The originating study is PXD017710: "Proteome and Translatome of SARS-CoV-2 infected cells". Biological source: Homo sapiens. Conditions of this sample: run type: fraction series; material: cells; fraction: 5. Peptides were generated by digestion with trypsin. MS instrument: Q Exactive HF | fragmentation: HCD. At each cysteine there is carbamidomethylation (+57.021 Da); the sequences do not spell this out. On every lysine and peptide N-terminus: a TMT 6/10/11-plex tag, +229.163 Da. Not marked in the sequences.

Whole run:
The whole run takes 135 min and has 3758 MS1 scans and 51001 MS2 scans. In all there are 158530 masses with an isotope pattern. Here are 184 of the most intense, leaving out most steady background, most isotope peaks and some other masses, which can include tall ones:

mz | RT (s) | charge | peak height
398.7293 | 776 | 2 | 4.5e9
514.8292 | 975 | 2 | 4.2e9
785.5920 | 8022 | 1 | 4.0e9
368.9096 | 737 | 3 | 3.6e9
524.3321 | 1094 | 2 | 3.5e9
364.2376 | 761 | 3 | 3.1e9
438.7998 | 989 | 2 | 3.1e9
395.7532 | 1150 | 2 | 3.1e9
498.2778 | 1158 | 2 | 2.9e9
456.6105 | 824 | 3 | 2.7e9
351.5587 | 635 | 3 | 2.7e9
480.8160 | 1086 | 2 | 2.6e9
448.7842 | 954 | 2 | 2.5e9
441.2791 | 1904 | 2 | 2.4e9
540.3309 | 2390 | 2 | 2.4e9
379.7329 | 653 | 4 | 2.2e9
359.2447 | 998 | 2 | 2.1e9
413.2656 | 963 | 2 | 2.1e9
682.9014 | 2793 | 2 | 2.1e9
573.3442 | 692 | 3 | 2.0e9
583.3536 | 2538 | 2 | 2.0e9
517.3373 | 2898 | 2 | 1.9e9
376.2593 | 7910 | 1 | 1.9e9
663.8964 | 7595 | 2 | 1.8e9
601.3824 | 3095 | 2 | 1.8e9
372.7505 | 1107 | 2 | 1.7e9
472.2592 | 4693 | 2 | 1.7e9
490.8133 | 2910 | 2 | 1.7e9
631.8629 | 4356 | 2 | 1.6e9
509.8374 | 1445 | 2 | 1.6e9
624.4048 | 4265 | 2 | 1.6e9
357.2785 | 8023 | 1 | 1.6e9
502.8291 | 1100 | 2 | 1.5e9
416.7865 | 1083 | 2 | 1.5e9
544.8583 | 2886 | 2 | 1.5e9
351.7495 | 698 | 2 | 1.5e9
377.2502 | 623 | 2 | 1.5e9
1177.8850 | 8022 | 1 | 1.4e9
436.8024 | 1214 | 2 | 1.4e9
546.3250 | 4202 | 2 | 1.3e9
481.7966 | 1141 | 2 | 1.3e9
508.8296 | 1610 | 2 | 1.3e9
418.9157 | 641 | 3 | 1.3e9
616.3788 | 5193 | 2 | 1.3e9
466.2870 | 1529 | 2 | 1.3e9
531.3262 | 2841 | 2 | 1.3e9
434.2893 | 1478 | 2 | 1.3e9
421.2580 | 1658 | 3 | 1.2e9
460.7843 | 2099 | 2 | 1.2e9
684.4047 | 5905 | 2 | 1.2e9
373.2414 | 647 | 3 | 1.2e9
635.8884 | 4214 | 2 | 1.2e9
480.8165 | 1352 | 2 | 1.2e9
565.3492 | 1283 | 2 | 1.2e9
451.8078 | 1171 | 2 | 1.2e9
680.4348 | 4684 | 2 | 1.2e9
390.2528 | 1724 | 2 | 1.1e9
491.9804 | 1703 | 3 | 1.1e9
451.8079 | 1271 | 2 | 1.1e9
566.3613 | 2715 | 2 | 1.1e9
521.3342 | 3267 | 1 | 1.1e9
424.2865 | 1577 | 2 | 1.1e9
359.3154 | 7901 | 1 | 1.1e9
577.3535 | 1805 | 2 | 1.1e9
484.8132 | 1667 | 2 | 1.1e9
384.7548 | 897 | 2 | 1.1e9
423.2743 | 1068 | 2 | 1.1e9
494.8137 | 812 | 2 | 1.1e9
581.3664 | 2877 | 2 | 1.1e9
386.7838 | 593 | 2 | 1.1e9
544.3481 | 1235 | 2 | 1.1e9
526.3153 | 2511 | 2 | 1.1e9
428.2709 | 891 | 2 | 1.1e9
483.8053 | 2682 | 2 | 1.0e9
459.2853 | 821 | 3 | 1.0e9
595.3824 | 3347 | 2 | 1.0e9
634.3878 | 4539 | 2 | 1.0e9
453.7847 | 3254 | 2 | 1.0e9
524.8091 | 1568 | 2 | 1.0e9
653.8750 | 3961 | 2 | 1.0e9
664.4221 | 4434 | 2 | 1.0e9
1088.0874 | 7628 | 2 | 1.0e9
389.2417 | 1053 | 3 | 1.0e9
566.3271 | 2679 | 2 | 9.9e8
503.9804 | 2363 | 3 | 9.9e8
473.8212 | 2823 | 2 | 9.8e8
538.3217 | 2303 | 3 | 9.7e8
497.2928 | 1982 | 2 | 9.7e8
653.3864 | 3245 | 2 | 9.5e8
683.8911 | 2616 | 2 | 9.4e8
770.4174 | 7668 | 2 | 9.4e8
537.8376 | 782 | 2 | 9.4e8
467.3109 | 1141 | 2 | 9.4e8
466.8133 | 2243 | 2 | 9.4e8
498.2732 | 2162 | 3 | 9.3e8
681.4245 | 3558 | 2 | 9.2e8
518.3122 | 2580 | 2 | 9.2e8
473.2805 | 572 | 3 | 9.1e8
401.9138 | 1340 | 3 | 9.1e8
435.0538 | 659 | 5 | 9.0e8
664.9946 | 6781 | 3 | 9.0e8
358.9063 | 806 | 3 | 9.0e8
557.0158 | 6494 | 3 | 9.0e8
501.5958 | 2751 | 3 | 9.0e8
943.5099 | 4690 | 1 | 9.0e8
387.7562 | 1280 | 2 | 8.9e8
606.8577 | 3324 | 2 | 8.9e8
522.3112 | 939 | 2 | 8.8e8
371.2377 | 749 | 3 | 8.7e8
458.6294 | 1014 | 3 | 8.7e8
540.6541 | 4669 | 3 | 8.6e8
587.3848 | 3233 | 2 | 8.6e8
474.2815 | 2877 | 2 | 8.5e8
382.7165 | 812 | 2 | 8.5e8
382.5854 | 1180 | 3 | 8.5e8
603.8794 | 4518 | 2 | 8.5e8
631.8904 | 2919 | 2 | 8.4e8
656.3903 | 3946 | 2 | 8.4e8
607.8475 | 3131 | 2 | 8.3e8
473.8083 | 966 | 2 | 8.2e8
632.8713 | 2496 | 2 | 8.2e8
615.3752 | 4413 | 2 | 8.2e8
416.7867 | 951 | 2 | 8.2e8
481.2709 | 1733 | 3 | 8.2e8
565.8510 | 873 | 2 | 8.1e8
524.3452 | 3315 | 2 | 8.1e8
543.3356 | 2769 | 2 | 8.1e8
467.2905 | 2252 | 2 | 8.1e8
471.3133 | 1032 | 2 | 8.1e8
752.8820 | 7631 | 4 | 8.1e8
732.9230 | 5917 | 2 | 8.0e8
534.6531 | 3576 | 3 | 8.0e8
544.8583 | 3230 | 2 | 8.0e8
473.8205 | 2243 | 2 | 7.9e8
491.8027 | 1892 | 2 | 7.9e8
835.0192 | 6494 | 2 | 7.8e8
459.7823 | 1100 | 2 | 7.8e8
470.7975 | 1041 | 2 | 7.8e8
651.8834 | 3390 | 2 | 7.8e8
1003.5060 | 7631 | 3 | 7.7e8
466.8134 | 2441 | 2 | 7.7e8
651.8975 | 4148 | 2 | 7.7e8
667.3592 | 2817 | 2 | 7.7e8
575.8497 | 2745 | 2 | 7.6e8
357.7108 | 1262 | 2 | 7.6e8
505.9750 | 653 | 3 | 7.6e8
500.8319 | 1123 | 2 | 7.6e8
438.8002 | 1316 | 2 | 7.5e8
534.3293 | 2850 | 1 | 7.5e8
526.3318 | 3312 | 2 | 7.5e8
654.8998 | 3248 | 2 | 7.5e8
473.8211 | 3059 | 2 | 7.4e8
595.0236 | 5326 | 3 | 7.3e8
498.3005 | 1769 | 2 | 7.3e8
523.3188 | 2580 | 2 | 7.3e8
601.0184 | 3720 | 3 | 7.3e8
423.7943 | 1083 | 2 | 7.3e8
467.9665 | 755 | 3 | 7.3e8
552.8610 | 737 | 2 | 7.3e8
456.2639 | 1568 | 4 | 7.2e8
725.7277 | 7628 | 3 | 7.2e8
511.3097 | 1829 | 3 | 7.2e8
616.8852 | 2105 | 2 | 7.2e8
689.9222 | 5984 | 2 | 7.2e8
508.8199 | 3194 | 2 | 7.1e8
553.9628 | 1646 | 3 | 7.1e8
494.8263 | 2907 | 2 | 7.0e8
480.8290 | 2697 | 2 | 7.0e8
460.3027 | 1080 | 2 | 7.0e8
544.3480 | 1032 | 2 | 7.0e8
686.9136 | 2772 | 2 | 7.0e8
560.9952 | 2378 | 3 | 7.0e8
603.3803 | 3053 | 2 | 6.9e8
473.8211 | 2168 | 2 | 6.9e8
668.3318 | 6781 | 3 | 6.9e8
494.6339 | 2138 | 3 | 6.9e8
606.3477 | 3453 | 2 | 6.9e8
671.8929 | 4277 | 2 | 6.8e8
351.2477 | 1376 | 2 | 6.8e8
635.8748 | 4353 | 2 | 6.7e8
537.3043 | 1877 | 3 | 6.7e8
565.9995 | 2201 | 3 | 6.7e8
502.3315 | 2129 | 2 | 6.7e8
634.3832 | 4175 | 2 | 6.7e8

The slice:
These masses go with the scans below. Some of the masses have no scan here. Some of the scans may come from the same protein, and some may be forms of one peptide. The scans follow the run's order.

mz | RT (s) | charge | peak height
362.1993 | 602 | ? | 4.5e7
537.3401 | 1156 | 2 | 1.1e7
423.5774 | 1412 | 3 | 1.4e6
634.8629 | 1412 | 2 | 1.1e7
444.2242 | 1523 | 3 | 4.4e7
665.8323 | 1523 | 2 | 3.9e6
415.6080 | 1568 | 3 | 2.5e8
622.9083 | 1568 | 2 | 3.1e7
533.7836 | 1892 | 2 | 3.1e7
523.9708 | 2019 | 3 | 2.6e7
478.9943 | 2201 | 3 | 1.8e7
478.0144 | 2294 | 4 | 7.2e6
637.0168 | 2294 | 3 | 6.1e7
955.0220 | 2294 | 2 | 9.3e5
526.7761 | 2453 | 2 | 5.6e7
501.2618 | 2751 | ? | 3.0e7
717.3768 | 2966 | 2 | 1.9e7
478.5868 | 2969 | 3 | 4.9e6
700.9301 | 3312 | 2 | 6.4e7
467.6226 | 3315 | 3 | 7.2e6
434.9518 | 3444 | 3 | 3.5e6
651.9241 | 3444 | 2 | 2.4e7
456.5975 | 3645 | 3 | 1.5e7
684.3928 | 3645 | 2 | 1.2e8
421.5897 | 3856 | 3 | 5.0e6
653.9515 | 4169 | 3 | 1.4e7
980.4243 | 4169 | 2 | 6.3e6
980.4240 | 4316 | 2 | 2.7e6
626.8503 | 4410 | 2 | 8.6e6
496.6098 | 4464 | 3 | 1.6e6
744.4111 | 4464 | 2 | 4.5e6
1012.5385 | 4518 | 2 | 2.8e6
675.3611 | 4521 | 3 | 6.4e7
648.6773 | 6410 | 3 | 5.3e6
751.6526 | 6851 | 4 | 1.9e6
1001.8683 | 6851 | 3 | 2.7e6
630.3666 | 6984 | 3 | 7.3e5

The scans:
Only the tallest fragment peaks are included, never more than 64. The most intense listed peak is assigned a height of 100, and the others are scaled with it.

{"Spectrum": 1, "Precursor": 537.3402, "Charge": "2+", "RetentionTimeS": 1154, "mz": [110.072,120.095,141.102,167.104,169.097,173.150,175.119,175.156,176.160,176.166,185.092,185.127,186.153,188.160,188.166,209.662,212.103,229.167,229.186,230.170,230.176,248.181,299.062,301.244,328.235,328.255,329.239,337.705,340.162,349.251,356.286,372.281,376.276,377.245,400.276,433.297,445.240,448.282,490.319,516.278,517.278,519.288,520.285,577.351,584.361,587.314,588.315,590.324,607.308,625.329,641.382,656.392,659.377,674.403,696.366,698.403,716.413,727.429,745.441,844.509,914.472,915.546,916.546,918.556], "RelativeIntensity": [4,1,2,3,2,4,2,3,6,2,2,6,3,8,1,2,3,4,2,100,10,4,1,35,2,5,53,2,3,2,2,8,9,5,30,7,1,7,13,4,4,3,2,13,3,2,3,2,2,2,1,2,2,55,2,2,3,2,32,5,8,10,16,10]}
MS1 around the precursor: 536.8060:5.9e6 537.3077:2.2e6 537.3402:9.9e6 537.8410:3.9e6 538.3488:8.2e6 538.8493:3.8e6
Identified fragments:
| m/z | ion |
|---|---|
| 376.276 | y(1) |
| 433.297 | y(2) |
| 490.319 | y(3) |
| 577.351 | y(4) |
| 674.403 | y(5) |
| 337.705 | y(5)(2+) |
| 745.441 | y(6) |
| 329.239 | b(1) |
| 400.276 | b(2) |
| 584.361 | b(4) |
| 641.382 | b(5) |
| 698.403 | b(6) |
| 656.392 | y(5)-H2O |
| 727.429 | y(6)-H2O |
| 301.244 | a(1) |
| 372.281 | a(2) |
| 141.102 | int(AP-CO) |
| 169.097 | int(AP) |
| 185.092 | int(PS) |
| 230.170 | tag ion |
Peptide: VAPSGGK
How sure: high
Other contenders: none in contention

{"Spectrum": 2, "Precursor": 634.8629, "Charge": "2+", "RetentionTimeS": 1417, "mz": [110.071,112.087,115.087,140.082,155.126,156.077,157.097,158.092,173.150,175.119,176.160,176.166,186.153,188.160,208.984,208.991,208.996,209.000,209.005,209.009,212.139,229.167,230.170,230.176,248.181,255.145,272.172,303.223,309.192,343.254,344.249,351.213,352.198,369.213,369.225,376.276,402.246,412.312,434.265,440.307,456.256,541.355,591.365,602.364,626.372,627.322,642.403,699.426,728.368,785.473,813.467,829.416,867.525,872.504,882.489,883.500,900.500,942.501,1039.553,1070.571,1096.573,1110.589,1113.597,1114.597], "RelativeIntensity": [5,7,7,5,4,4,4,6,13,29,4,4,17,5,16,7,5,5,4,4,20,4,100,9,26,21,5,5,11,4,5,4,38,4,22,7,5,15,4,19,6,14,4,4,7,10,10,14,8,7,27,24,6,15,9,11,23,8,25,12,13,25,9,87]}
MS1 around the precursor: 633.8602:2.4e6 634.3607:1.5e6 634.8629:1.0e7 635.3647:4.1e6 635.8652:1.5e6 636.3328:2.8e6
Identified fragments:
| m/z | ion |
|---|---|
| 175.119 | y(1) |
| 272.172 | y(2) |
| 369.225 | y(3) |
| 456.256 | y(4) |
| 627.322 | y(6) |
| 728.368 | y(7) |
| 829.416 | y(8) |
| 942.501 | y(9) |
| 440.307 | b(2) |
| 541.355 | b(3) |
| 642.403 | b(4) |
| 699.426 | b(5) |
| 813.467 | b(6) |
| 900.500 | b(7) |
| 158.092 | y(1)-NH3 |
| 255.145 | y(2)-NH3 |
| 351.213 | y(3)-H2O |
| 352.198 | y(3)-NH3 |
| 882.489 | b(7)-H2O |
| 412.312 | a(2) |
| 785.473 | a(6) |
| 872.504 | a(7) |
| 112.087 | imm R-NH3 |
| 230.170 | tag ion |
Peptide: PITTGNSPPR
How sure: high
Other contenders: none in contention

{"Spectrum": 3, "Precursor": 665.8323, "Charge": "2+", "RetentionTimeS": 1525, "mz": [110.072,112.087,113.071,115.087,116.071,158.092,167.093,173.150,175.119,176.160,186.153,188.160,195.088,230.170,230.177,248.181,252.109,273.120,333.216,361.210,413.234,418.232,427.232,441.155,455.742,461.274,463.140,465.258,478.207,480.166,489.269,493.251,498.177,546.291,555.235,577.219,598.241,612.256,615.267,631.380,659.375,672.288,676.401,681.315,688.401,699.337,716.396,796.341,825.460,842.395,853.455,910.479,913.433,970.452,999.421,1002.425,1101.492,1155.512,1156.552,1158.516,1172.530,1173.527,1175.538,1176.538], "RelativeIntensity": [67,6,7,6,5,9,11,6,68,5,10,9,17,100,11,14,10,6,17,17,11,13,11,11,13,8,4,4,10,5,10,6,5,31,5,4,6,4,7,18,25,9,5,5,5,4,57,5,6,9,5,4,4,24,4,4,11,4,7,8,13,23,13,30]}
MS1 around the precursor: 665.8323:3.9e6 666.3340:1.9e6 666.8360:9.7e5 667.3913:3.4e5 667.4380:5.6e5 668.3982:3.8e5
Identified fragments:
| m/z | ion |
|---|---|
| 175.119 | y(1) |
| 478.207 | y(4) |
| 615.267 | y(5) |
| 672.288 | y(6) |
| 842.395 | y(8) |
| 913.433 | y(9) |
| 970.452 | y(10) |
| 361.210 | b(1) |
| 418.232 | b(2) |
| 489.269 | b(3) |
| 546.291 | b(4) |
| 659.375 | b(5) |
| 716.396 | b(6) |
| 853.455 | b(7) |
| 427.232 | b(7)(2+) |
| 910.479 | b(8) |
| 455.742 | b(8)(2+) |
| 1156.552 | b(10) |
| 158.092 | y(1)-NH3 |
| 273.120 | y(2)-NH3 |
| 598.241 | y(5)-NH3 |
| 333.216 | a(1) |
| 461.274 | a(3) |
| 631.380 | a(5) |
| 688.401 | a(6) |
| 825.460 | a(7) |
| 167.093 | int(GH-CO) |
| 195.088 | int(GH) |
| 252.109 | int(GHG) |
| 441.155 | int(HGMD) |
| 110.072 | imm H |
| 112.087 | imm R-NH3 |
| 230.170 | tag ion |
Peptide: MGAGLGHGMDR
How sure: high
Other contenders: none in contention

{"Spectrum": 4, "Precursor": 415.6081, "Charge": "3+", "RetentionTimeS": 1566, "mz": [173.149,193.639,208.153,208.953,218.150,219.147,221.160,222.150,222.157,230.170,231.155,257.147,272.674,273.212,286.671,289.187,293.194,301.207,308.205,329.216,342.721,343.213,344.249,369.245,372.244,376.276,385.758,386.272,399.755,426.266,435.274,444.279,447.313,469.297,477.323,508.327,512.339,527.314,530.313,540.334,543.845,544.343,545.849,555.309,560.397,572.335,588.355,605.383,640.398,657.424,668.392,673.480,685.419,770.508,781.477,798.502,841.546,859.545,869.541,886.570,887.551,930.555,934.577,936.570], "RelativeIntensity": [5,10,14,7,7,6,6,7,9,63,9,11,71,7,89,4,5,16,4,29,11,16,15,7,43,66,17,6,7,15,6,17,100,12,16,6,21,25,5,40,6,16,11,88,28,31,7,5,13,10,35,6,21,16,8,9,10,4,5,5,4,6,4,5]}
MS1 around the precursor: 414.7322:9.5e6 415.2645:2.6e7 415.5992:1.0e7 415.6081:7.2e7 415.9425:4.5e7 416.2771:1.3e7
Identified fragments:
| m/z | ion |
|---|---|
| 376.276 | y(1) |
| 447.313 | y(2) |
| 560.397 | y(3) |
| 673.480 | y(4) |
| 859.545 | y(6) |
| 386.272 | b(1) |
| 193.639 | b(1)(2+) |
| 222.150 | b(2)(2+) |
| 572.335 | b(3) |
| 286.671 | b(3)(2+) |
| 685.419 | b(4) |
| 343.213 | b(4)(2+) |
| 798.502 | b(5) |
| 399.755 | b(5)(2+) |
| 869.541 | b(6) |
| 435.274 | b(6)(2+) |
| 426.266 | b(2)-NH3 |
| 555.309 | b(3)-NH3 |
| 668.392 | b(4)-NH3 |
| 781.477 | b(5)-NH3 |
| 544.343 | a(3) |
| 657.424 | a(4) |
| 770.508 | a(5) |
| 841.546 | a(6) |
| 230.170 | tag ion |
Peptide: RGEIIAK
How sure: high
Other contenders: none in contention

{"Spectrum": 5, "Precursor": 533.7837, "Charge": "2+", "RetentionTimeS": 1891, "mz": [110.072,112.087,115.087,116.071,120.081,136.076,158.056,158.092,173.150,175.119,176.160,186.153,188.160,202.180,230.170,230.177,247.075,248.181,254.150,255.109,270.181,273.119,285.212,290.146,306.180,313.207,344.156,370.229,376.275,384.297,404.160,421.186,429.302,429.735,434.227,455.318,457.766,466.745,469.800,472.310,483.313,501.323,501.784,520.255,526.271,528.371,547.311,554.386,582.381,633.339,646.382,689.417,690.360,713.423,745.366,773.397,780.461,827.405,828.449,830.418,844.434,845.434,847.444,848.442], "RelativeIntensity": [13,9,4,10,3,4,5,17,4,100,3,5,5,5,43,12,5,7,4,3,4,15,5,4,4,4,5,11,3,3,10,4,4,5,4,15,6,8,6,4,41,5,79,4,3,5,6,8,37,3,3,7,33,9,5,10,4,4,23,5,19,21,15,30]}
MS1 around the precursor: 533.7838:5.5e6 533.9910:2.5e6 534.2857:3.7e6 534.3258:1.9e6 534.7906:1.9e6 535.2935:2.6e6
Identified fragments:
| m/z | ion |
|---|---|
| 175.119 | y(1) |
| 290.146 | y(2) |
| 421.186 | y(3) |
| 520.255 | y(4) |
| 633.339 | y(5) |
| 690.360 | y(6) |
| 434.227 | b(2) |
| 547.311 | b(3) |
| 646.382 | b(4) |
| 158.092 | y(1)-NH3 |
| 273.119 | y(2)-NH3 |
| 404.160 | y(3)-NH3 |
| 370.229 | b(2)-CH4SO |
| 483.313 | b(3)-CH4SO |
| 582.381 | b(4)-CH4SO |
| 713.423 | b(5)-CH4SO |
| 828.449 | b(6)-CH4SO |
| 501.784 | p-CH4SO(2+) |
| 270.181 | int(GLV) |
| 112.087 | imm R-NH3 |
| 230.170 | tag ion |
Peptide: M[Oxidation]GLVMDR
How sure: high
Other contenders: none in contention

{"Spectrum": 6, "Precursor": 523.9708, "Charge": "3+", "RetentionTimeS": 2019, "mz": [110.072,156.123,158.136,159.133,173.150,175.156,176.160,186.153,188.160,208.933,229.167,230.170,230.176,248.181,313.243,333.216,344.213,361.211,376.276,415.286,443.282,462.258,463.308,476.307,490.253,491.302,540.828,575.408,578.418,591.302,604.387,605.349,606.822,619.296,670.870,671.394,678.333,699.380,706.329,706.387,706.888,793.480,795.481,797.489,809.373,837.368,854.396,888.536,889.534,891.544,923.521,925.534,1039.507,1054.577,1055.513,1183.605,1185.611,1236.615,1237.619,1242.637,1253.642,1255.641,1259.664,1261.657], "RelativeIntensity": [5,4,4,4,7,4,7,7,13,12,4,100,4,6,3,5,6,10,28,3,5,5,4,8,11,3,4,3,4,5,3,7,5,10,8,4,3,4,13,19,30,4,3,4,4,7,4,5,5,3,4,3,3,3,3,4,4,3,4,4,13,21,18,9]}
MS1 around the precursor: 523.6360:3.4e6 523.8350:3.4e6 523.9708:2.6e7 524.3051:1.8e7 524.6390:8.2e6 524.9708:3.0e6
Identified fragments:
| m/z | ion |
|---|---|
| 376.276 | y(1) |
| 476.307 | y(4)(2+) |
| 540.828 | y(5)(2+) |
| 605.349 | y(6)(2+) |
| 361.211 | b(1) |
| 490.253 | b(2) |
| 619.296 | b(3) |
| 706.329 | b(4) |
| 837.368 | b(5) |
| 333.216 | a(1) |
| 462.258 | a(2) |
| 591.302 | a(3) |
| 678.333 | a(4) |
| 809.373 | a(5) |
| 230.170 | tag ion |
Peptide: MEESMKK
How sure: high
Other contenders: none in contention

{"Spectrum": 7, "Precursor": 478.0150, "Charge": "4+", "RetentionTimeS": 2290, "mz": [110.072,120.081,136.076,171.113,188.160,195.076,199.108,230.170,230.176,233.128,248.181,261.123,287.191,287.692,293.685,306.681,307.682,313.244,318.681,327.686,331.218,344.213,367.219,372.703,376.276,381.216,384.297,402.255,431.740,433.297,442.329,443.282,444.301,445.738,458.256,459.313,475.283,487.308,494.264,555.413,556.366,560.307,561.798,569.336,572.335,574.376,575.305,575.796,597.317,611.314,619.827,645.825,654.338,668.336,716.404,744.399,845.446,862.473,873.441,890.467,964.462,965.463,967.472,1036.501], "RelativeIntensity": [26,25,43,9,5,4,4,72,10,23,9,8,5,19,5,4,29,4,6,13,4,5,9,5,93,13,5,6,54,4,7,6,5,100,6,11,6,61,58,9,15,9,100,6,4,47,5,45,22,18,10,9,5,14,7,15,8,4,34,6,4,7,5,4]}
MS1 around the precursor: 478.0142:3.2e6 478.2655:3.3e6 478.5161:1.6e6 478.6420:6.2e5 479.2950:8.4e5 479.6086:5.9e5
Identified fragments:
| m/z | ion |
|---|---|
| 376.276 | y(1) |
| 574.376 | y(3) |
| 287.692 | y(3)(2+) |
| 287.191 | b(1) |
| 344.213 | b(2) |
| 458.256 | b(3) |
| 307.682 | b(4)(2+) |
| 381.216 | b(5)(2+) |
| 890.467 | b(6) |
| 445.738 | b(6)(2+) |
| 494.264 | b(7)(2+) |
| 575.796 | b(8)(2+) |
| 611.314 | b(9)(2+) |
| 668.336 | b(10)(2+) |
| 459.313 | y(2)-H2O |
| 556.366 | y(3)-H2O |
| 744.399 | b(5)-NH3 |
| 372.703 | b(5)-NH3(2+) |
| 873.441 | b(6)-NH3 |
| 862.473 | a(6) |
| 171.113 | int(PT-CO) |
| 199.108 | int(PT) |
| 233.128 | int(PY-CO) |
| 261.123 | int(PY) |
| 120.081 | imm F |
| 136.076 | imm Y |
| 230.170 | tag ion |
Peptide: GGNRFEPYANPTK
How sure: high
Other contenders: none in contention

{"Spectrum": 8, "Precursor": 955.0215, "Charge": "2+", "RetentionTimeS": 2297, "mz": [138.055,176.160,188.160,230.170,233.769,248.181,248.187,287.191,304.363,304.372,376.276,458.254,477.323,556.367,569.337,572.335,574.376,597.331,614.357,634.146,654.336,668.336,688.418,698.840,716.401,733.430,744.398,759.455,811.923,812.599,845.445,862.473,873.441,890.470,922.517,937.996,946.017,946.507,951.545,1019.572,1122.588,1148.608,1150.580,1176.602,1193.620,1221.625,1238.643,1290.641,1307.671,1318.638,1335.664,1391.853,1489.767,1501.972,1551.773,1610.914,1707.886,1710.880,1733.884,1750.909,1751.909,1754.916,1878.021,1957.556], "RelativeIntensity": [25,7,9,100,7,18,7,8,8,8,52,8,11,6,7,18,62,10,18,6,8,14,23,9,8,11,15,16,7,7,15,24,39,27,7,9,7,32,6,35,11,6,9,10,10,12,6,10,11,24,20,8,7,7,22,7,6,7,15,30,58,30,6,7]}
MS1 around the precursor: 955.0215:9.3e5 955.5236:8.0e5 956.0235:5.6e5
Same neutral mass as scan 7, at another charge and at about the same time. Recurring here: that scan's b(1), b(3), b(6), b(10)(2+), y(1) and y(3).
Identified fragments:
| m/z | ion |
|---|---|
| 376.276 | y(1) |
| 477.323 | y(2) |
| 574.376 | y(3) |
| 688.418 | y(4) |
| 759.455 | y(5) |
| 922.517 | y(6) |
| 1019.572 | y(7) |
| 1148.608 | y(8) |
| 811.923 | y(12)(2+) |
| 287.191 | b(1) |
| 458.254 | b(3) |
| 614.357 | b(4) |
| 890.470 | b(6) |
| 1150.580 | b(8) |
| 1221.625 | b(9) |
| 1335.664 | b(10) |
| 668.336 | b(10)(2+) |
| 556.367 | y(3)-H2O |
| 597.331 | b(4)-NH3 |
| 744.398 | b(5)-NH3 |
| 873.441 | b(6)-NH3 |
| 1318.638 | b(10)-NH3 |
| 862.473 | a(6) |
| 1122.588 | a(8) |
| 1193.620 | a(9) |
| 1307.671 | a(10) |
| 946.017 | p-H2O(2+) |
| 946.507 | p-NH3(2+) |
| 230.170 | tag ion |
Peptide: GGNRFEPYANPTK
How sure: high
Other contenders: none in contention

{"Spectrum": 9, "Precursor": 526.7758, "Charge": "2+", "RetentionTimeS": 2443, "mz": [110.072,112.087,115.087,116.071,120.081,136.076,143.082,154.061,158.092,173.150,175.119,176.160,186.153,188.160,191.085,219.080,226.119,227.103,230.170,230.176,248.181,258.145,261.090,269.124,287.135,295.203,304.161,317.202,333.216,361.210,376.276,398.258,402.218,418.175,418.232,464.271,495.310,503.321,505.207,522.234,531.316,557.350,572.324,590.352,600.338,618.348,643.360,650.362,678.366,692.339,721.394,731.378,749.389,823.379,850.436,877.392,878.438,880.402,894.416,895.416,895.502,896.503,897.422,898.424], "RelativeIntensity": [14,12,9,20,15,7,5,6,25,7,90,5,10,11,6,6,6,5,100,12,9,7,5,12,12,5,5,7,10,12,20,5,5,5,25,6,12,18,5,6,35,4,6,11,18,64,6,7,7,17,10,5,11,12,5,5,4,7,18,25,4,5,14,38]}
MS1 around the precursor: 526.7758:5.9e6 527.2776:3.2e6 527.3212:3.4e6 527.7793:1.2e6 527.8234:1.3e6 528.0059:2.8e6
Identified fragments:
| m/z | ion |
|---|---|
| 175.119 | y(1) |
| 304.161 | y(2) |
| 522.234 | y(4) |
| 692.339 | y(6) |
| 361.210 | b(1) |
| 418.232 | b(2) |
| 531.316 | b(3) |
| 618.348 | b(4) |
| 749.389 | b(5) |
| 878.438 | b(6) |
| 158.092 | y(1)-NH3 |
| 287.135 | y(2)-NH3 |
| 418.175 | y(3)-NH3 |
| 505.207 | y(4)-NH3 |
| 600.338 | b(4)-H2O |
| 731.378 | b(5)-H2O |
| 333.216 | a(1) |
| 503.321 | a(3) |
| 590.352 | a(4) |
| 721.394 | a(5) |
| 850.436 | a(6) |
| 191.085 | int(SM-CO) |
| 219.080 | int(SM) |
| 258.145 | int(GLS) |
| 261.090 | int(ME) |
| 112.087 | imm R-NH3 |
| 230.170 | tag ion |
Peptide: MGLSMER
How sure: high
Other contenders: none in contention

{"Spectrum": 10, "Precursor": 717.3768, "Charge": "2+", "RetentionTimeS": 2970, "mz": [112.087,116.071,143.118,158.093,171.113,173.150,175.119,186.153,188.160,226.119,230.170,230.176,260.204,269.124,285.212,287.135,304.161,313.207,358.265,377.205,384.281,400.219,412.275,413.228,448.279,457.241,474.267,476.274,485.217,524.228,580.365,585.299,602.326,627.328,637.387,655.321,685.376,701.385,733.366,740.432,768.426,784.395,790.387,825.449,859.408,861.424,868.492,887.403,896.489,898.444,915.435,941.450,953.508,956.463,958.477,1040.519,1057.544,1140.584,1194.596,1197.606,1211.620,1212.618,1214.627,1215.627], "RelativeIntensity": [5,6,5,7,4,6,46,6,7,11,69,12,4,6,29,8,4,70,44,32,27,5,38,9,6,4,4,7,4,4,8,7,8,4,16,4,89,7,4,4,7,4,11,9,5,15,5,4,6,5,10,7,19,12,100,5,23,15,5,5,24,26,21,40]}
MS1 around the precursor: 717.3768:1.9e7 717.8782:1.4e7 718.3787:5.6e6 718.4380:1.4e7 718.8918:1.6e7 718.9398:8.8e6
Identified fragments:
| m/z | ion |
|---|---|
| 175.119 | y(1) |
| 304.161 | y(2) |
| 474.267 | y(4) |
| 602.326 | y(6) |
| 733.366 | y(7) |
| 790.387 | y(8) |
| 861.424 | y(9) |
| 958.477 | y(10) |
| 1057.544 | y(11) |
| 377.205 | b(1) |
| 476.274 | b(2) |
| 701.385 | b(5) |
| 158.093 | y(1)-NH3 |
| 287.135 | y(2)-NH3 |
| 400.219 | y(3)-NH3 |
| 457.241 | y(4)-NH3 |
| 585.299 | y(6)-NH3 |
| 941.450 | y(10)-NH3 |
| 1040.519 | y(11)-NH3 |
| 412.275 | b(2)-CH4SO |
| 580.365 | b(4)-CH4SO |
| 637.387 | b(5)-CH4SO |
| 768.426 | b(6)-CH4SO |
| 825.449 | b(7)-CH4SO |
| 896.489 | b(8)-CH4SO |
| 953.508 | b(9)-CH4SO |
| 448.279 | a(2) |
| 685.376 | p-CH4SO(2+) |
| 226.119 | int(PAG) |
| 485.217 | int(PAGMGA) |
| 112.087 | imm R-NH3 |
| 230.170 | tag ion |
Peptide: M[Oxidation]VPAGMGAGLER
How sure: high
Other contenders: none in contention

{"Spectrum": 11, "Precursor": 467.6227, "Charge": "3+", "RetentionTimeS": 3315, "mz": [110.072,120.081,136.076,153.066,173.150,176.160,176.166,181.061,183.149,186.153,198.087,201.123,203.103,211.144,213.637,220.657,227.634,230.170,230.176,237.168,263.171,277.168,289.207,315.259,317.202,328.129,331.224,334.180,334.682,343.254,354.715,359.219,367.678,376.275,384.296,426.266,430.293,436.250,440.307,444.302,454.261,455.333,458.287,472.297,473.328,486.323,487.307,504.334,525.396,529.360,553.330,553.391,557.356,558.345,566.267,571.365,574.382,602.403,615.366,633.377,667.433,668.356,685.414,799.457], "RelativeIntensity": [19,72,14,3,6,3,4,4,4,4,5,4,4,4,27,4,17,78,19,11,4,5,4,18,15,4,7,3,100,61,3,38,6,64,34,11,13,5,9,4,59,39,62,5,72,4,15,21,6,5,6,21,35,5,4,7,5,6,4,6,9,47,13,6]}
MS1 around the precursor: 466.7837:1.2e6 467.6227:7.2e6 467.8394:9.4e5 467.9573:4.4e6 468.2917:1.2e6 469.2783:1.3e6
Identified fragments:
| m/z | ion |
|---|---|
| 376.275 | y(1) |
| 504.334 | y(2) |
| 633.377 | y(3) |
| 343.254 | b(1) |
| 440.307 | b(2) |
| 553.391 | b(3) |
| 667.433 | b(4) |
| 486.323 | y(2)-H2O |
| 487.307 | y(2)-NH3 |
| 615.366 | y(3)-H2O |
| 315.259 | a(1) |
| 525.396 | a(3) |
| 230.170 | tag ion |
Peptide: IPLNTEQK
How sure: high
Other contenders: none in contention

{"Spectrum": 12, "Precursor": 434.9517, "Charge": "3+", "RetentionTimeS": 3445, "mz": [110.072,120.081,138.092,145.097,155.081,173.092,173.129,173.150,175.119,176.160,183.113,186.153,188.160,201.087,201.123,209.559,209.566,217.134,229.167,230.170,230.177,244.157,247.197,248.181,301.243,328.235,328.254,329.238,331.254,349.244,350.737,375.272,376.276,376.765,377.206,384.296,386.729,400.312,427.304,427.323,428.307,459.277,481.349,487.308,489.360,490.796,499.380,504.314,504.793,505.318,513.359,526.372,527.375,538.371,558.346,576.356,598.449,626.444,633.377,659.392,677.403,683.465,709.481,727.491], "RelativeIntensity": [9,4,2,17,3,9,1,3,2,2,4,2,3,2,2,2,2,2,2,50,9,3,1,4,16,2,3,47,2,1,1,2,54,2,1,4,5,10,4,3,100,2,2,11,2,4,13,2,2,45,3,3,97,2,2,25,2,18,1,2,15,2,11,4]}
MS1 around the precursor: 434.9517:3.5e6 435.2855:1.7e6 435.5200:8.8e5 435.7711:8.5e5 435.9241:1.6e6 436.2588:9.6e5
Identified fragments:
| m/z | ion |
|---|---|
| 376.276 | y(1) |
| 505.318 | y(2) |
| 576.356 | y(3) |
| 677.403 | y(4) |
| 329.238 | b(1) |
| 428.307 | b(2) |
| 527.375 | b(3) |
| 626.444 | b(4) |
| 727.491 | b(5) |
| 487.308 | y(2)-H2O |
| 244.157 | y(2)-H2O(2+) |
| 558.346 | y(3)-H2O |
| 659.392 | y(4)-H2O |
| 709.481 | b(5)-H2O |
| 301.243 | a(1) |
| 400.312 | a(2) |
| 499.380 | a(3) |
| 598.449 | a(4) |
| 145.097 | int(TA-CO) |
| 155.081 | int(TA-H2O) |
| 173.092 | int(TA) |
| 173.129 | int(VT-CO) |
| 183.113 | int(VT-H2O) |
| 201.087 | int(AE) |
| 201.123 | int(VT) |
| 230.170 | tag ion |
Peptide: VVVVTAEK
How sure: high
Other contenders: none in contention

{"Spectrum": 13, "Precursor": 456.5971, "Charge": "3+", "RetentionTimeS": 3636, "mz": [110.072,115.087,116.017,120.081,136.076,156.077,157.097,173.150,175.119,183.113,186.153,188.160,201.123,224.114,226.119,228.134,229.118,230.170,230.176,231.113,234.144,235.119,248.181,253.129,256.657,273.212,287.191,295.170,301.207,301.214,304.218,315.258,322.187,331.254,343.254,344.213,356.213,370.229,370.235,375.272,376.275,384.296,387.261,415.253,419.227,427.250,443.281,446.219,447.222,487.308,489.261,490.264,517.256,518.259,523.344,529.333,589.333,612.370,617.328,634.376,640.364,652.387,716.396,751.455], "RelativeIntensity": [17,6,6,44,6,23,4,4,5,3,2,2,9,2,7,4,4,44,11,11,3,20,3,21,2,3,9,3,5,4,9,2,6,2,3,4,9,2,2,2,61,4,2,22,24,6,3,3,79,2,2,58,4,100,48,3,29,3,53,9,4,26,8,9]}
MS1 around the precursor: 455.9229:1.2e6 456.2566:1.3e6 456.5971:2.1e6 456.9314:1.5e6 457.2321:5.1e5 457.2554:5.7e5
Identified fragments:
| m/z | ion |
|---|---|
| 376.275 | y(1) |
| 523.344 | y(2) |
| 652.387 | y(3) |
| 751.455 | y(4) |
| 287.191 | b(1) |
| 447.222 | b(2) |
| 518.259 | b(3) |
| 617.328 | b(4) |
| 716.396 | b(5) |
| 634.376 | y(3)-H2O |
| 419.227 | a(2) |
| 490.264 | a(3) |
| 589.333 | a(4) |
| 201.123 | int(VE-CO) |
| 229.118 | int(VE) |
| 120.081 | imm F |
| 230.170 | tag ion |
Peptide: GCAVVEFK
How sure: high
Other contenders: none in contention

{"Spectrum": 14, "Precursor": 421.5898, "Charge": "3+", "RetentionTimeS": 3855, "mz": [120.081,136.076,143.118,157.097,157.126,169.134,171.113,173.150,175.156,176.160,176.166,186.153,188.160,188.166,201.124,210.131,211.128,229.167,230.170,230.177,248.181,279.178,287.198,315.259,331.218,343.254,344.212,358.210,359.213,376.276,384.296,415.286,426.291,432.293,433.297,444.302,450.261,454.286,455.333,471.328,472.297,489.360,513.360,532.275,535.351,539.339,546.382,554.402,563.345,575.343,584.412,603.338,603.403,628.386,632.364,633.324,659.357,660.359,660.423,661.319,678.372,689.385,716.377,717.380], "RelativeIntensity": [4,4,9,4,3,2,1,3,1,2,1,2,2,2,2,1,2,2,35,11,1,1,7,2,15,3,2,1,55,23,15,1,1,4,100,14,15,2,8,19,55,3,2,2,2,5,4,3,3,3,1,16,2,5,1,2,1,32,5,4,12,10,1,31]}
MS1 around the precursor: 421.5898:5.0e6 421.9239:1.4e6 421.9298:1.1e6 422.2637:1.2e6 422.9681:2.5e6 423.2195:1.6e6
Identified fragments:
| m/z | ion |
|---|---|
| 376.276 | y(1) |
| 433.297 | y(2) |
| 546.382 | y(3) |
| 603.403 | y(4) |
| 660.423 | y(5) |
| 359.213 | b(1) |
| 472.297 | b(2) |
| 603.338 | b(3) |
| 660.359 | b(4) |
| 717.380 | b(5) |
| 415.286 | y(2)-H2O |
| 454.286 | b(2)-H2O |
| 331.218 | a(1) |
| 444.302 | a(2) |
| 575.343 | a(3) |
| 632.364 | a(4) |
| 689.385 | a(5) |
| 143.118 | int(GI-CO) |
| 171.113 | int(GI) |
| 230.170 | tag ion |
Peptide: ELMGGIGK
How sure: high
Other contenders: none in contention

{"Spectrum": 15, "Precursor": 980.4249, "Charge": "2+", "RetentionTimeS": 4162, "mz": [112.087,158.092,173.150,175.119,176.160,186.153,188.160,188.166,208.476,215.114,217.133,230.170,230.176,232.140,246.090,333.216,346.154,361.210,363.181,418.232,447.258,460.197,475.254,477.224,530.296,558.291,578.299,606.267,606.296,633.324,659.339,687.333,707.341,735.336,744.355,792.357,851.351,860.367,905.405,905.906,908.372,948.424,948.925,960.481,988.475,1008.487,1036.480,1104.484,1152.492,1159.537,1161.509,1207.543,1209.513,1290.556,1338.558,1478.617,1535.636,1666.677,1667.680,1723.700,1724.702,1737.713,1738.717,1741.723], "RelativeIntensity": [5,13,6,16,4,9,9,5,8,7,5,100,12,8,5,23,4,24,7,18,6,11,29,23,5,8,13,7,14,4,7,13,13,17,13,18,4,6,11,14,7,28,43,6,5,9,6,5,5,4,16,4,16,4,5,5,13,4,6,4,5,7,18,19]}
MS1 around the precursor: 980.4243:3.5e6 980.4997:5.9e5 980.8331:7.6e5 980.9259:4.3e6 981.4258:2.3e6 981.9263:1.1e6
Identified fragments:
| m/z | ion |
|---|---|
| 175.119 | y(1) |
| 232.140 | y(2) |
| 363.181 | y(3) |
| 477.224 | y(4) |
| 606.267 | y(5) |
| 851.351 | y(8) |
| 908.372 | y(9) |
| 1152.492 | y(11) |
| 1209.513 | y(12) |
| 1338.558 | y(13) |
| 361.210 | b(1) |
| 418.232 | b(2) |
| 475.254 | b(3) |
| 905.405 | b(7) |
| 158.092 | y(1)-NH3 |
| 215.114 | y(2)-NH3 |
| 346.154 | y(3)-NH3 |
| 460.197 | y(4)-NH3 |
| 1478.617 | y(15)-CH4SO |
| 1535.636 | y(16)-CH4SO |
| 558.291 | b(4)-CH4SO |
| 687.333 | b(5)-CH4SO |
| 744.355 | b(6)-CH4SO |
| 988.475 | b(8)-CH4SO |
| 1159.537 | b(11)-CH4SO |
| 333.216 | a(1) |
| 447.258 | a(3) |
| 948.424 | p-CH4SO(2+) |
| 246.090 | int(GGM) |
| 112.087 | imm R-NH3 |
| 230.170 | tag ion |
| 948.925 | p-CH4SO(2+) isotope |
Peptide: MGGM[Oxidation]EGPFGGGMENMGR
How sure: fairly high
Other contenders: MGGMEGPFGGGM[Oxidation]ENMGR - very low
Same sequence; the site is what is uncertain.

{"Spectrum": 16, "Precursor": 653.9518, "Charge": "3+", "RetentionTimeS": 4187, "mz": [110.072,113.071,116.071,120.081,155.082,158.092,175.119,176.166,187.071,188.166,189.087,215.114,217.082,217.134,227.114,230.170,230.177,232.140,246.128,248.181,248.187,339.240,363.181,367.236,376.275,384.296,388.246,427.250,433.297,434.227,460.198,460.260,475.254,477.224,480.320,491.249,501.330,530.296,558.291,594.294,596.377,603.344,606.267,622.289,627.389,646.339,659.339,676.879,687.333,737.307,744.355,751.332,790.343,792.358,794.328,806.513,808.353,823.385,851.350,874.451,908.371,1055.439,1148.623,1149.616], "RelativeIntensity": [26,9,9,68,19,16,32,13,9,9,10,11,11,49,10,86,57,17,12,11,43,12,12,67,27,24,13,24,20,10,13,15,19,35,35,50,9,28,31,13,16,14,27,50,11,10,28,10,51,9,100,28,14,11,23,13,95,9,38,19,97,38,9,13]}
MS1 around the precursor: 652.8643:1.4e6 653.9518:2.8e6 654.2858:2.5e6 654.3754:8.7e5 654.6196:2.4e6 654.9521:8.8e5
Same neutral mass as scan 15, at another charge and at about the same time. A modification may sit on another residue here, which would move the fragments between the two sites. The peaks in common include that scan's y(1), y(2), y(3), y(4), y(5), y(8) and y(9).
Identified fragments:
| m/z | ion |
|---|---|
| 175.119 | y(1) |
| 232.140 | y(2) |
| 363.181 | y(3) |
| 477.224 | y(4) |
| 606.267 | y(5) |
| 737.307 | y(6) |
| 794.328 | y(7) |
| 851.350 | y(8) |
| 908.371 | y(9) |
| 1055.439 | y(10) |
| 434.227 | b(2) |
| 491.249 | b(3) |
| 622.289 | b(4) |
| 751.332 | b(5) |
| 808.353 | b(6) |
| 158.092 | y(1)-NH3 |
| 215.114 | y(2)-NH3 |
| 460.198 | y(4)-NH3 |
| 427.250 | b(3)-CH4SO |
| 558.291 | b(4)-CH4SO |
| 687.333 | b(5)-CH4SO |
| 744.355 | b(6)-CH4SO |
| 790.343 | b(6)-H2O |
| 594.294 | a(4) |
| 120.081 | imm F |
| 230.170 | tag ion |
Peptide: M[Oxidation]GGMEGPFGGGMENMGR
How sure: fairly high
Other contenders: none in contention

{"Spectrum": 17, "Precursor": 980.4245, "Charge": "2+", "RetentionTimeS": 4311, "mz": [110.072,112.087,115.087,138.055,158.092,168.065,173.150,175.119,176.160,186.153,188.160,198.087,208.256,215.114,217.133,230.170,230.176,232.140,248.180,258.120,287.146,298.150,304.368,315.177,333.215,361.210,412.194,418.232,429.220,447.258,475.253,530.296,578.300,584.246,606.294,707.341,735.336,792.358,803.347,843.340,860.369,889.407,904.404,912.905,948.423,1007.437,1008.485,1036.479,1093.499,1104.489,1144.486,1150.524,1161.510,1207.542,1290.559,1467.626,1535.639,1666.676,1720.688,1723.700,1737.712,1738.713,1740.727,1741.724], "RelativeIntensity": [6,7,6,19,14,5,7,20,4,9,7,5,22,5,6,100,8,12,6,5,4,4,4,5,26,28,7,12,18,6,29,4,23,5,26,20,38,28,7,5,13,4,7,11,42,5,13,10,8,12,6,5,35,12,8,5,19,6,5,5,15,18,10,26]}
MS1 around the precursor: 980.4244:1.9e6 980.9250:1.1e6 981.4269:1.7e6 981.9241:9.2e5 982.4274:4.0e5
The same precursor as scan 15, but 2 min later. A modification may sit on another residue here, which would move the fragments between the two sites. Shared peaks include scan 15's b(1), b(2), b(3), y(1) and y(2).
Identified fragments:
| m/z | ion |
|---|---|
| 175.119 | y(1) |
| 232.140 | y(2) |
| 361.210 | b(1) |
| 418.232 | b(2) |
| 475.253 | b(3) |
| 606.294 | b(4) |
| 735.336 | b(5) |
| 792.358 | b(6) |
| 889.407 | b(7) |
| 1036.479 | b(8) |
| 1093.499 | b(9) |
| 1150.524 | b(10) |
| 1207.542 | b(11) |
| 1467.626 | b(13) |
| 158.092 | y(1)-NH3 |
| 215.114 | y(2)-NH3 |
| 315.177 | y(3)-CH4SO |
| 429.220 | y(4)-CH4SO |
| 803.347 | y(8)-CH4SO |
| 860.369 | y(9)-CH4SO |
| 1007.437 | y(10)-CH4SO |
| 1104.489 | y(11)-CH4SO |
| 1161.510 | y(12)-CH4SO |
| 1290.559 | y(13)-CH4SO |
| 1535.639 | y(16)-CH4SO |
| 333.215 | a(1) |
| 447.258 | a(3) |
| 578.300 | a(4) |
| 707.341 | a(5) |
| 1008.485 | a(8) |
| 948.423 | p-CH4SO(2+) |
| 112.087 | imm R-NH3 |
| 230.170 | tag ion |
Peptide: MGGMEGPFGGGMENM[Oxidation]GR
How sure: medium
Other contenders: MGGMEGPFGGGM[Oxidation]ENMGR - very low
Same sequence; the site is what is uncertain.

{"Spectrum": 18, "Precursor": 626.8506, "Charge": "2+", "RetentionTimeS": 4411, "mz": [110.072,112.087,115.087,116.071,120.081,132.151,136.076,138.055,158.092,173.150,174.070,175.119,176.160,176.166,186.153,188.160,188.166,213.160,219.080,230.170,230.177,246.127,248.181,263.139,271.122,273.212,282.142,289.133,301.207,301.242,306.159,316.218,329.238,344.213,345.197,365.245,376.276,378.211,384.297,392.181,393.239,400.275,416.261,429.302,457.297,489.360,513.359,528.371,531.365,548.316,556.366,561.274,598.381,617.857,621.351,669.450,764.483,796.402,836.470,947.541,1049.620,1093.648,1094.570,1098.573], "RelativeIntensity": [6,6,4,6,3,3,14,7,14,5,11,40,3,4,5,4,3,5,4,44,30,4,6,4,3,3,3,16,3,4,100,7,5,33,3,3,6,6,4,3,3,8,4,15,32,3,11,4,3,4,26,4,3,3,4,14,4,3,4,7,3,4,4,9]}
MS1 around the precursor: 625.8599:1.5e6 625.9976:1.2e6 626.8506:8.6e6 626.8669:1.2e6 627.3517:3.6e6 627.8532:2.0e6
Identified fragments:
| m/z | ion |
|---|---|
| 175.119 | y(1) |
| 306.159 | y(2) |
| 796.402 | y(6) |
| 344.213 | b(1) |
| 457.297 | b(2) |
| 556.366 | b(3) |
| 669.450 | b(4) |
| 947.541 | b(6) |
| 158.092 | y(1)-NH3 |
| 289.133 | y(2)-NH3 |
| 316.218 | a(1) |
| 429.302 | a(2) |
| 528.371 | a(3) |
| 213.160 | int(IV) |
| 392.181 | int(LYD) |
| 112.087 | imm R-NH3 |
| 136.076 | imm Y |
| 230.170 | tag ion |
Peptide: NIVLYDMR
How sure: high
Other contenders: none in contention

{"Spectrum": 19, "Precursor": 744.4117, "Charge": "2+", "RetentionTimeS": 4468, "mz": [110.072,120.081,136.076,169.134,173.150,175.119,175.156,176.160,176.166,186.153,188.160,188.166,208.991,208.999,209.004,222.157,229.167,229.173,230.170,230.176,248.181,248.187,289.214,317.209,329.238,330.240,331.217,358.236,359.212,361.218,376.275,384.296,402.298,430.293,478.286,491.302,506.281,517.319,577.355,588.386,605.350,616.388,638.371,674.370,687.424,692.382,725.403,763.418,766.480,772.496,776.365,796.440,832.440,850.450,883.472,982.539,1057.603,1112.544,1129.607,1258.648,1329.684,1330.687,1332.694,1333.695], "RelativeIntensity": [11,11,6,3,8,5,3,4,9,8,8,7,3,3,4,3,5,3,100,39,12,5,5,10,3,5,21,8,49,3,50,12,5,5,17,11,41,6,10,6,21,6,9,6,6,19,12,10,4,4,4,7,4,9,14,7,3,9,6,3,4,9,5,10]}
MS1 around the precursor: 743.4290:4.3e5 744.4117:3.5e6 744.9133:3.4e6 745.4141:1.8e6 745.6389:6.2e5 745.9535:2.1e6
Identified fragments:
| m/z | ion |
|---|---|
| 376.275 | y(1) |
| 491.302 | y(2) |
| 638.371 | y(3) |
| 725.403 | y(4) |
| 796.440 | y(5) |
| 883.472 | y(6) |
| 982.539 | y(7) |
| 1129.607 | y(8) |
| 359.212 | b(1) |
| 506.281 | b(2) |
| 605.350 | b(3) |
| 692.382 | b(4) |
| 763.418 | b(5) |
| 850.450 | b(6) |
| 1112.544 | b(8) |
| 674.370 | b(4)-H2O |
| 832.440 | b(6)-H2O |
| 331.217 | a(1) |
| 478.286 | a(2) |
| 577.355 | a(3) |
| 120.081 | imm F |
| 230.170 | tag ion |
Peptide: EFVSASFDK
How sure: high
Other contenders: none in contention

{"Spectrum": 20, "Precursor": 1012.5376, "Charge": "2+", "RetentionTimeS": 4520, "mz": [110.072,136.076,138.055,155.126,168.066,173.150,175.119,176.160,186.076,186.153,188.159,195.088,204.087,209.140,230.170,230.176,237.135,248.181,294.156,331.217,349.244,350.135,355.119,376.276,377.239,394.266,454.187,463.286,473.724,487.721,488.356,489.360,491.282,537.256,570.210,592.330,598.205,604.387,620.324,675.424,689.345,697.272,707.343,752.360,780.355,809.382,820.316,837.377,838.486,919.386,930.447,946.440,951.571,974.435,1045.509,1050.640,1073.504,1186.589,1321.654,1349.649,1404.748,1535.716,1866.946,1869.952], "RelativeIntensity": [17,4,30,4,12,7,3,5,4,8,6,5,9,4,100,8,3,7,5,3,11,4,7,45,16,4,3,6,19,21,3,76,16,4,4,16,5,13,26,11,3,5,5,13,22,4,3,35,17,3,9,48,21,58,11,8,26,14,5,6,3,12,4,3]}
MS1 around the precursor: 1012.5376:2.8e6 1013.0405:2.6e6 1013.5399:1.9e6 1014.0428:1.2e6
Identified fragments:
| m/z | ion |
|---|---|
| 376.276 | y(1) |
| 489.360 | y(2) |
| 604.387 | y(3) |
| 675.424 | y(4) |
| 838.486 | y(5) |
| 951.571 | y(6) |
| 1050.640 | y(7) |
| 1404.748 | y(10) |
| 377.239 | b(1) |
| 491.282 | b(2) |
| 620.324 | b(3) |
| 780.355 | b(4) |
| 837.377 | b(5) |
| 974.435 | b(6) |
| 487.721 | b(6)(2+) |
| 1073.504 | b(7) |
| 537.256 | b(7)(2+) |
| 1186.589 | b(8) |
| 1349.649 | b(9) |
| 1535.716 | b(11) |
| 349.244 | a(1) |
| 463.286 | a(2) |
| 592.330 | a(3) |
| 752.360 | a(4) |
| 809.382 | a(5) |
| 946.440 | a(6) |
| 1045.509 | a(7) |
| 1321.654 | a(9) |
| 195.088 | int(GH) |
| 209.140 | int(HV-CO) |
| 237.135 | int(HV) |
| 294.156 | int(GHV) |
| 350.135 | int(YAD) |
| 355.119 | int(CGH) |
| 454.187 | int(CGHV) |
| 110.072 | imm H |
| 136.076 | imm Y |
| 230.170 | tag ion |
Peptide: FNECGHVLYADIK
How sure: high
Other contenders: none in contention

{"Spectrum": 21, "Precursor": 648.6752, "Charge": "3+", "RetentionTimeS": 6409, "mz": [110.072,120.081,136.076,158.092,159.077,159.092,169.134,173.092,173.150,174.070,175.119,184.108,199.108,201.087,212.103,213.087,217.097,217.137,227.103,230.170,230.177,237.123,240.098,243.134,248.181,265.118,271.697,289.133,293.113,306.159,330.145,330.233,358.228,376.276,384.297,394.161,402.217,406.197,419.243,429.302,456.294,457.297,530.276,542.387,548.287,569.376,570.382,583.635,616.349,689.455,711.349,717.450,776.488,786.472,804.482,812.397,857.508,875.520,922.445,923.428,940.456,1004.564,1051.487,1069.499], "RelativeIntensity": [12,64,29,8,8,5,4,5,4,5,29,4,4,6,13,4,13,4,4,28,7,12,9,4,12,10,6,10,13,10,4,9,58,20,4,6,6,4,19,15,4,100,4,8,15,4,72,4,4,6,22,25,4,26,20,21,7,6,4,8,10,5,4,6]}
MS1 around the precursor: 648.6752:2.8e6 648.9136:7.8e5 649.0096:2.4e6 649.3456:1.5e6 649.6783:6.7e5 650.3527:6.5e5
Identified fragments:
| m/z | ion |
|---|---|
| 175.119 | y(1) |
| 306.159 | y(2) |
| 419.243 | y(3) |
| 548.287 | y(4) |
| 711.349 | y(5) |
| 812.397 | y(6) |
| 940.456 | y(7) |
| 1069.499 | y(8) |
| 358.228 | b(1) |
| 457.297 | b(2) |
| 570.382 | b(3) |
| 717.450 | b(4) |
| 804.482 | b(5) |
| 875.520 | b(6) |
| 1004.564 | b(7) |
| 158.092 | y(1)-NH3 |
| 289.133 | y(2)-NH3 |
| 402.217 | y(3)-NH3 |
| 530.276 | y(4)-H2O |
| 922.445 | y(7)-H2O |
| 923.428 | y(7)-NH3 |
| 1051.487 | y(8)-H2O |
| 786.472 | b(5)-H2O |
| 857.508 | b(6)-H2O |
| 330.233 | a(1) |
| 429.302 | a(2) |
| 542.387 | a(3) |
| 689.455 | a(4) |
| 776.488 | a(5) |
| 159.077 | int(SA) |
| 173.092 | int(AE-CO) |
| 201.087 | int(AE) |
| 237.123 | int(TY-CO) |
| 243.134 | int(EL) |
| 265.118 | int(TY) |
| 293.113 | int(YE) |
| 394.161 | int(TYE) |
| 406.197 | int(YEL) |
| 120.081 | imm F |
| 136.076 | imm Y |
| 230.170 | tag ion |
Peptide: QVIFSAEQTYELMR
How sure: high
Other contenders: none in contention

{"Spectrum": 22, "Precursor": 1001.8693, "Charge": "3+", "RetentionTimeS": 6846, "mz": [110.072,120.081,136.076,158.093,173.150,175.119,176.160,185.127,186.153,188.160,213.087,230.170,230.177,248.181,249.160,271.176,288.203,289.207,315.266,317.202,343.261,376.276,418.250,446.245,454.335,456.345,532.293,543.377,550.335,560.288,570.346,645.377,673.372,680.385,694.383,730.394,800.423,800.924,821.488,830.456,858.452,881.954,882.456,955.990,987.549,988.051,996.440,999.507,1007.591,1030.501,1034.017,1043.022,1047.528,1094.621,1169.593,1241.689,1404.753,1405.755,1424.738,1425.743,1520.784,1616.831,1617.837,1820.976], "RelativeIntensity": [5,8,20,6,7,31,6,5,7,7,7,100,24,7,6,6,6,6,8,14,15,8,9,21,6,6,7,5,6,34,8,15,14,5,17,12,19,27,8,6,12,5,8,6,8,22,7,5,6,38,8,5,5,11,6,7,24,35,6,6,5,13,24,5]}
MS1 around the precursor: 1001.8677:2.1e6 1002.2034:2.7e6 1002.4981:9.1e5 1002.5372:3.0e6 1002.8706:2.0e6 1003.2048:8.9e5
Identified fragments:
| m/z | ion |
|---|---|
| 175.119 | y(1) |
| 288.203 | y(2) |
| 550.335 | y(4) |
| 821.488 | y(7) |
| 1007.591 | y(9) |
| 1094.621 | y(10) |
| 1241.689 | y(11) |
| 1404.753 | y(12) |
| 1616.831 | y(14) |
| 987.549 | y(15)(2+) |
| 317.202 | b(1) |
| 446.245 | b(2) |
| 560.288 | b(3) |
| 673.372 | b(4) |
| 730.394 | b(5) |
| 858.452 | b(6) |
| 1030.501 | b(8) |
| 694.383 | b(9)(2+) |
| 800.423 | b(11)(2+) |
| 881.954 | b(12)(2+) |
| 158.093 | y(1)-NH3 |
| 271.176 | y(2)-NH3 |
| 1034.017 | b(15)-NH3(2+) |
| 1169.593 | b(18)-NH3(2+) |
| 289.207 | a(1) |
| 418.250 | a(2) |
| 532.293 | a(3) |
| 645.377 | a(4) |
| 830.456 | a(6) |
| 213.087 | int(PD) |
| 570.346 | int(DKP) |
| 120.081 | imm F |
| 136.076 | imm Y |
| 230.170 | tag ion |
| 800.924 | b(11)(2+) isotope |
| 882.456 | b(12)(2+) isotope |
| 1405.755 | y(12) isotope |
| 1617.837 | y(14) isotope |
Peptide: SENLGQGDKPDYFSSVATVVYLR
How sure: high
Other contenders: none in contention

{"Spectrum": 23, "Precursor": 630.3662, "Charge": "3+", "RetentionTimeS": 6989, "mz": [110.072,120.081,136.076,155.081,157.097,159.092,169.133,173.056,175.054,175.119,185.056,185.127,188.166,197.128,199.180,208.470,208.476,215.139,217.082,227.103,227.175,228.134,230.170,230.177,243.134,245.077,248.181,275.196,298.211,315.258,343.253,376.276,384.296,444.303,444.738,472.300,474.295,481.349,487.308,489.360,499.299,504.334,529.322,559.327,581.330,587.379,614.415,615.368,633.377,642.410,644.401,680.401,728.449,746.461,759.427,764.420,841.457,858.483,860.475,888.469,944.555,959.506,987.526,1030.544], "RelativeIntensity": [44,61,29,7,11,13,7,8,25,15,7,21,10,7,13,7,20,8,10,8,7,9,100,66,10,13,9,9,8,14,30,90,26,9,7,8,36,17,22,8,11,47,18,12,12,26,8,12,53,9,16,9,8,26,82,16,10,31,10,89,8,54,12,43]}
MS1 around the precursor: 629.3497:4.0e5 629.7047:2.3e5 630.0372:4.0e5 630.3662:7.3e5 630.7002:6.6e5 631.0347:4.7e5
Identified fragments:
| m/z | ion |
|---|---|
| 376.276 | y(1) |
| 504.334 | y(2) |
| 633.377 | y(3) |
| 746.461 | y(4) |
| 343.253 | b(1) |
| 474.295 | b(2) |
| 587.379 | b(3) |
| 644.401 | b(4) |
| 759.427 | b(5) |
| 888.469 | b(6) |
| 959.506 | b(7) |
| 1030.544 | b(8) |
| 487.308 | y(2)-NH3 |
| 615.368 | y(3)-H2O |
| 728.449 | y(4)-H2O |
| 315.258 | a(1) |
| 860.475 | a(6) |
| 173.056 | int(GD) |
| 185.127 | int(AL) |
| 199.180 | int(LL-CO) |
| 215.139 | int(LE-CO) |
| 217.082 | int(DE-CO) |
| 227.175 | int(LL) |
| 243.134 | int(LE) |
| 245.077 | int(DE) |
| 298.211 | int(ALL) |
| 230.170 | tag ion |
Peptide: IMLGDEAALLEQK
How sure: high
Other contenders: none in contention

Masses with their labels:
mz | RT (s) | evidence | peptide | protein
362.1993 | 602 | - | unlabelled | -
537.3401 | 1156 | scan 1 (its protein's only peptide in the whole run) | VAPSGGK | MRI1 (rests on one peptide)
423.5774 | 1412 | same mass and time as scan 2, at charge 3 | PITTGNSPPR | RPA1
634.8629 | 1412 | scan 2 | PITTGNSPPR | RPA1
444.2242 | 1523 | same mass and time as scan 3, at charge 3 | MGAGLGHGMDR | HNRNPM
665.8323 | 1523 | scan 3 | MGAGLGHGMDR | HNRNPM
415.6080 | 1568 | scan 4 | RGEIIAK | HNRNPM
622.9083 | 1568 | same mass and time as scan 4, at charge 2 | RGEIIAK | HNRNPM
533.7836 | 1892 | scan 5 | M[Oxidation]GLVMDR | HNRNPM
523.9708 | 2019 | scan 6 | MEESMKK | HNRNPM
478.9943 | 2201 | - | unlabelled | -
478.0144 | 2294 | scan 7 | GGNRFEPYANPTK | HNRNPM
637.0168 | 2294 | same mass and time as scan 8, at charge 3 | GGNRFEPYANPTK | HNRNPM
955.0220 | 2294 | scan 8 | GGNRFEPYANPTK | HNRNPM
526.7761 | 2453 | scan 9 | MGLSMER | HNRNPM
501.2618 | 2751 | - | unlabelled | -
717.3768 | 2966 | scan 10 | M[Oxidation]VPAGMGAGLER | HNRNPM
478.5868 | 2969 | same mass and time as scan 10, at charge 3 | M[Oxidation]VPAGMGAGLER | HNRNPM
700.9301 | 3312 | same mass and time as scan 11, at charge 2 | IPLNTEQK | NUP85
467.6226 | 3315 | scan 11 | IPLNTEQK | NUP85
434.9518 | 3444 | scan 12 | VVVVTAEK | CPPED1
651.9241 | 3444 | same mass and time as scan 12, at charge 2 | VVVVTAEK | CPPED1
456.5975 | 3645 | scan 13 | GCAVVEFK | HNRNPM
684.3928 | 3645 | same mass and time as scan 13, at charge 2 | GCAVVEFK | HNRNPM
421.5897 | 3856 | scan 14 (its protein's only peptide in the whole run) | ELMGGIGK | ROMO1 (rests on one peptide)
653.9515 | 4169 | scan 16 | M[Oxidation]GGMEGPFGGGMENMGR | HNRNPM
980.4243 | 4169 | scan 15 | MGGM[Oxidation]EGPFGGGMENMGR (site uncertain) | HNRNPM
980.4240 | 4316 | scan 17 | MGGMEGPFGGGMENM[Oxidation]GR (site uncertain) | HNRNPM
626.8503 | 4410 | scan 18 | NIVLYDMR | DCAF13
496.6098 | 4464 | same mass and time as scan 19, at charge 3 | EFVSASFDK | DCAF13
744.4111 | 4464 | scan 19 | EFVSASFDK | DCAF13
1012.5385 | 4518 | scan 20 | FNECGHVLYADIK | HNRNPM
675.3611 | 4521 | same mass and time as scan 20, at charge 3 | FNECGHVLYADIK | HNRNPM
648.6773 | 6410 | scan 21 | QVIFSAEQTYELMR | NUP85
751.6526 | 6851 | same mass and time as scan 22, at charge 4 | SENLGQGDKPDYFSSVATVVYLR | RPA1
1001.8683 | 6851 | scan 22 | SENLGQGDKPDYFSSVATVVYLR | RPA1
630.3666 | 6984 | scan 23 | IMLGDEAALLEQK | NUP85

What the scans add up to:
- Scans 2 and 22: 2 peptides of Replication protein A 70 kDa DNA-binding subunit (RPA1, P27694). These scans cover residues 32-41 and 450-472 of its 616 residues.
- Scans 3, 4, 5, 6, 7, 8, 9, 10, 13, 15, 16, 17 and 20: 10 peptides of Heterogeneous nuclear ribonucleoprotein M (HNRNPM, P52272). These scans cover residues 57-69, 113-127, 346-362, 382-388, 419-429, 437-443, 525-543 and 673-685 of its 730 residues.
- Scans 11, 21 and 23: 3 peptides of Nuclear pore complex protein Nup85 (NUP85, Q9BW27). These scans cover residues 286-298, 442-449 and 589-602 of its 656 residues.
- Scans 18 and 19: 2 peptides of DDB1- and CUL4-associated factor 13 (DCAF13, Q9NV06). These scans cover residues 220-227 and 296-304 of its 445 residues.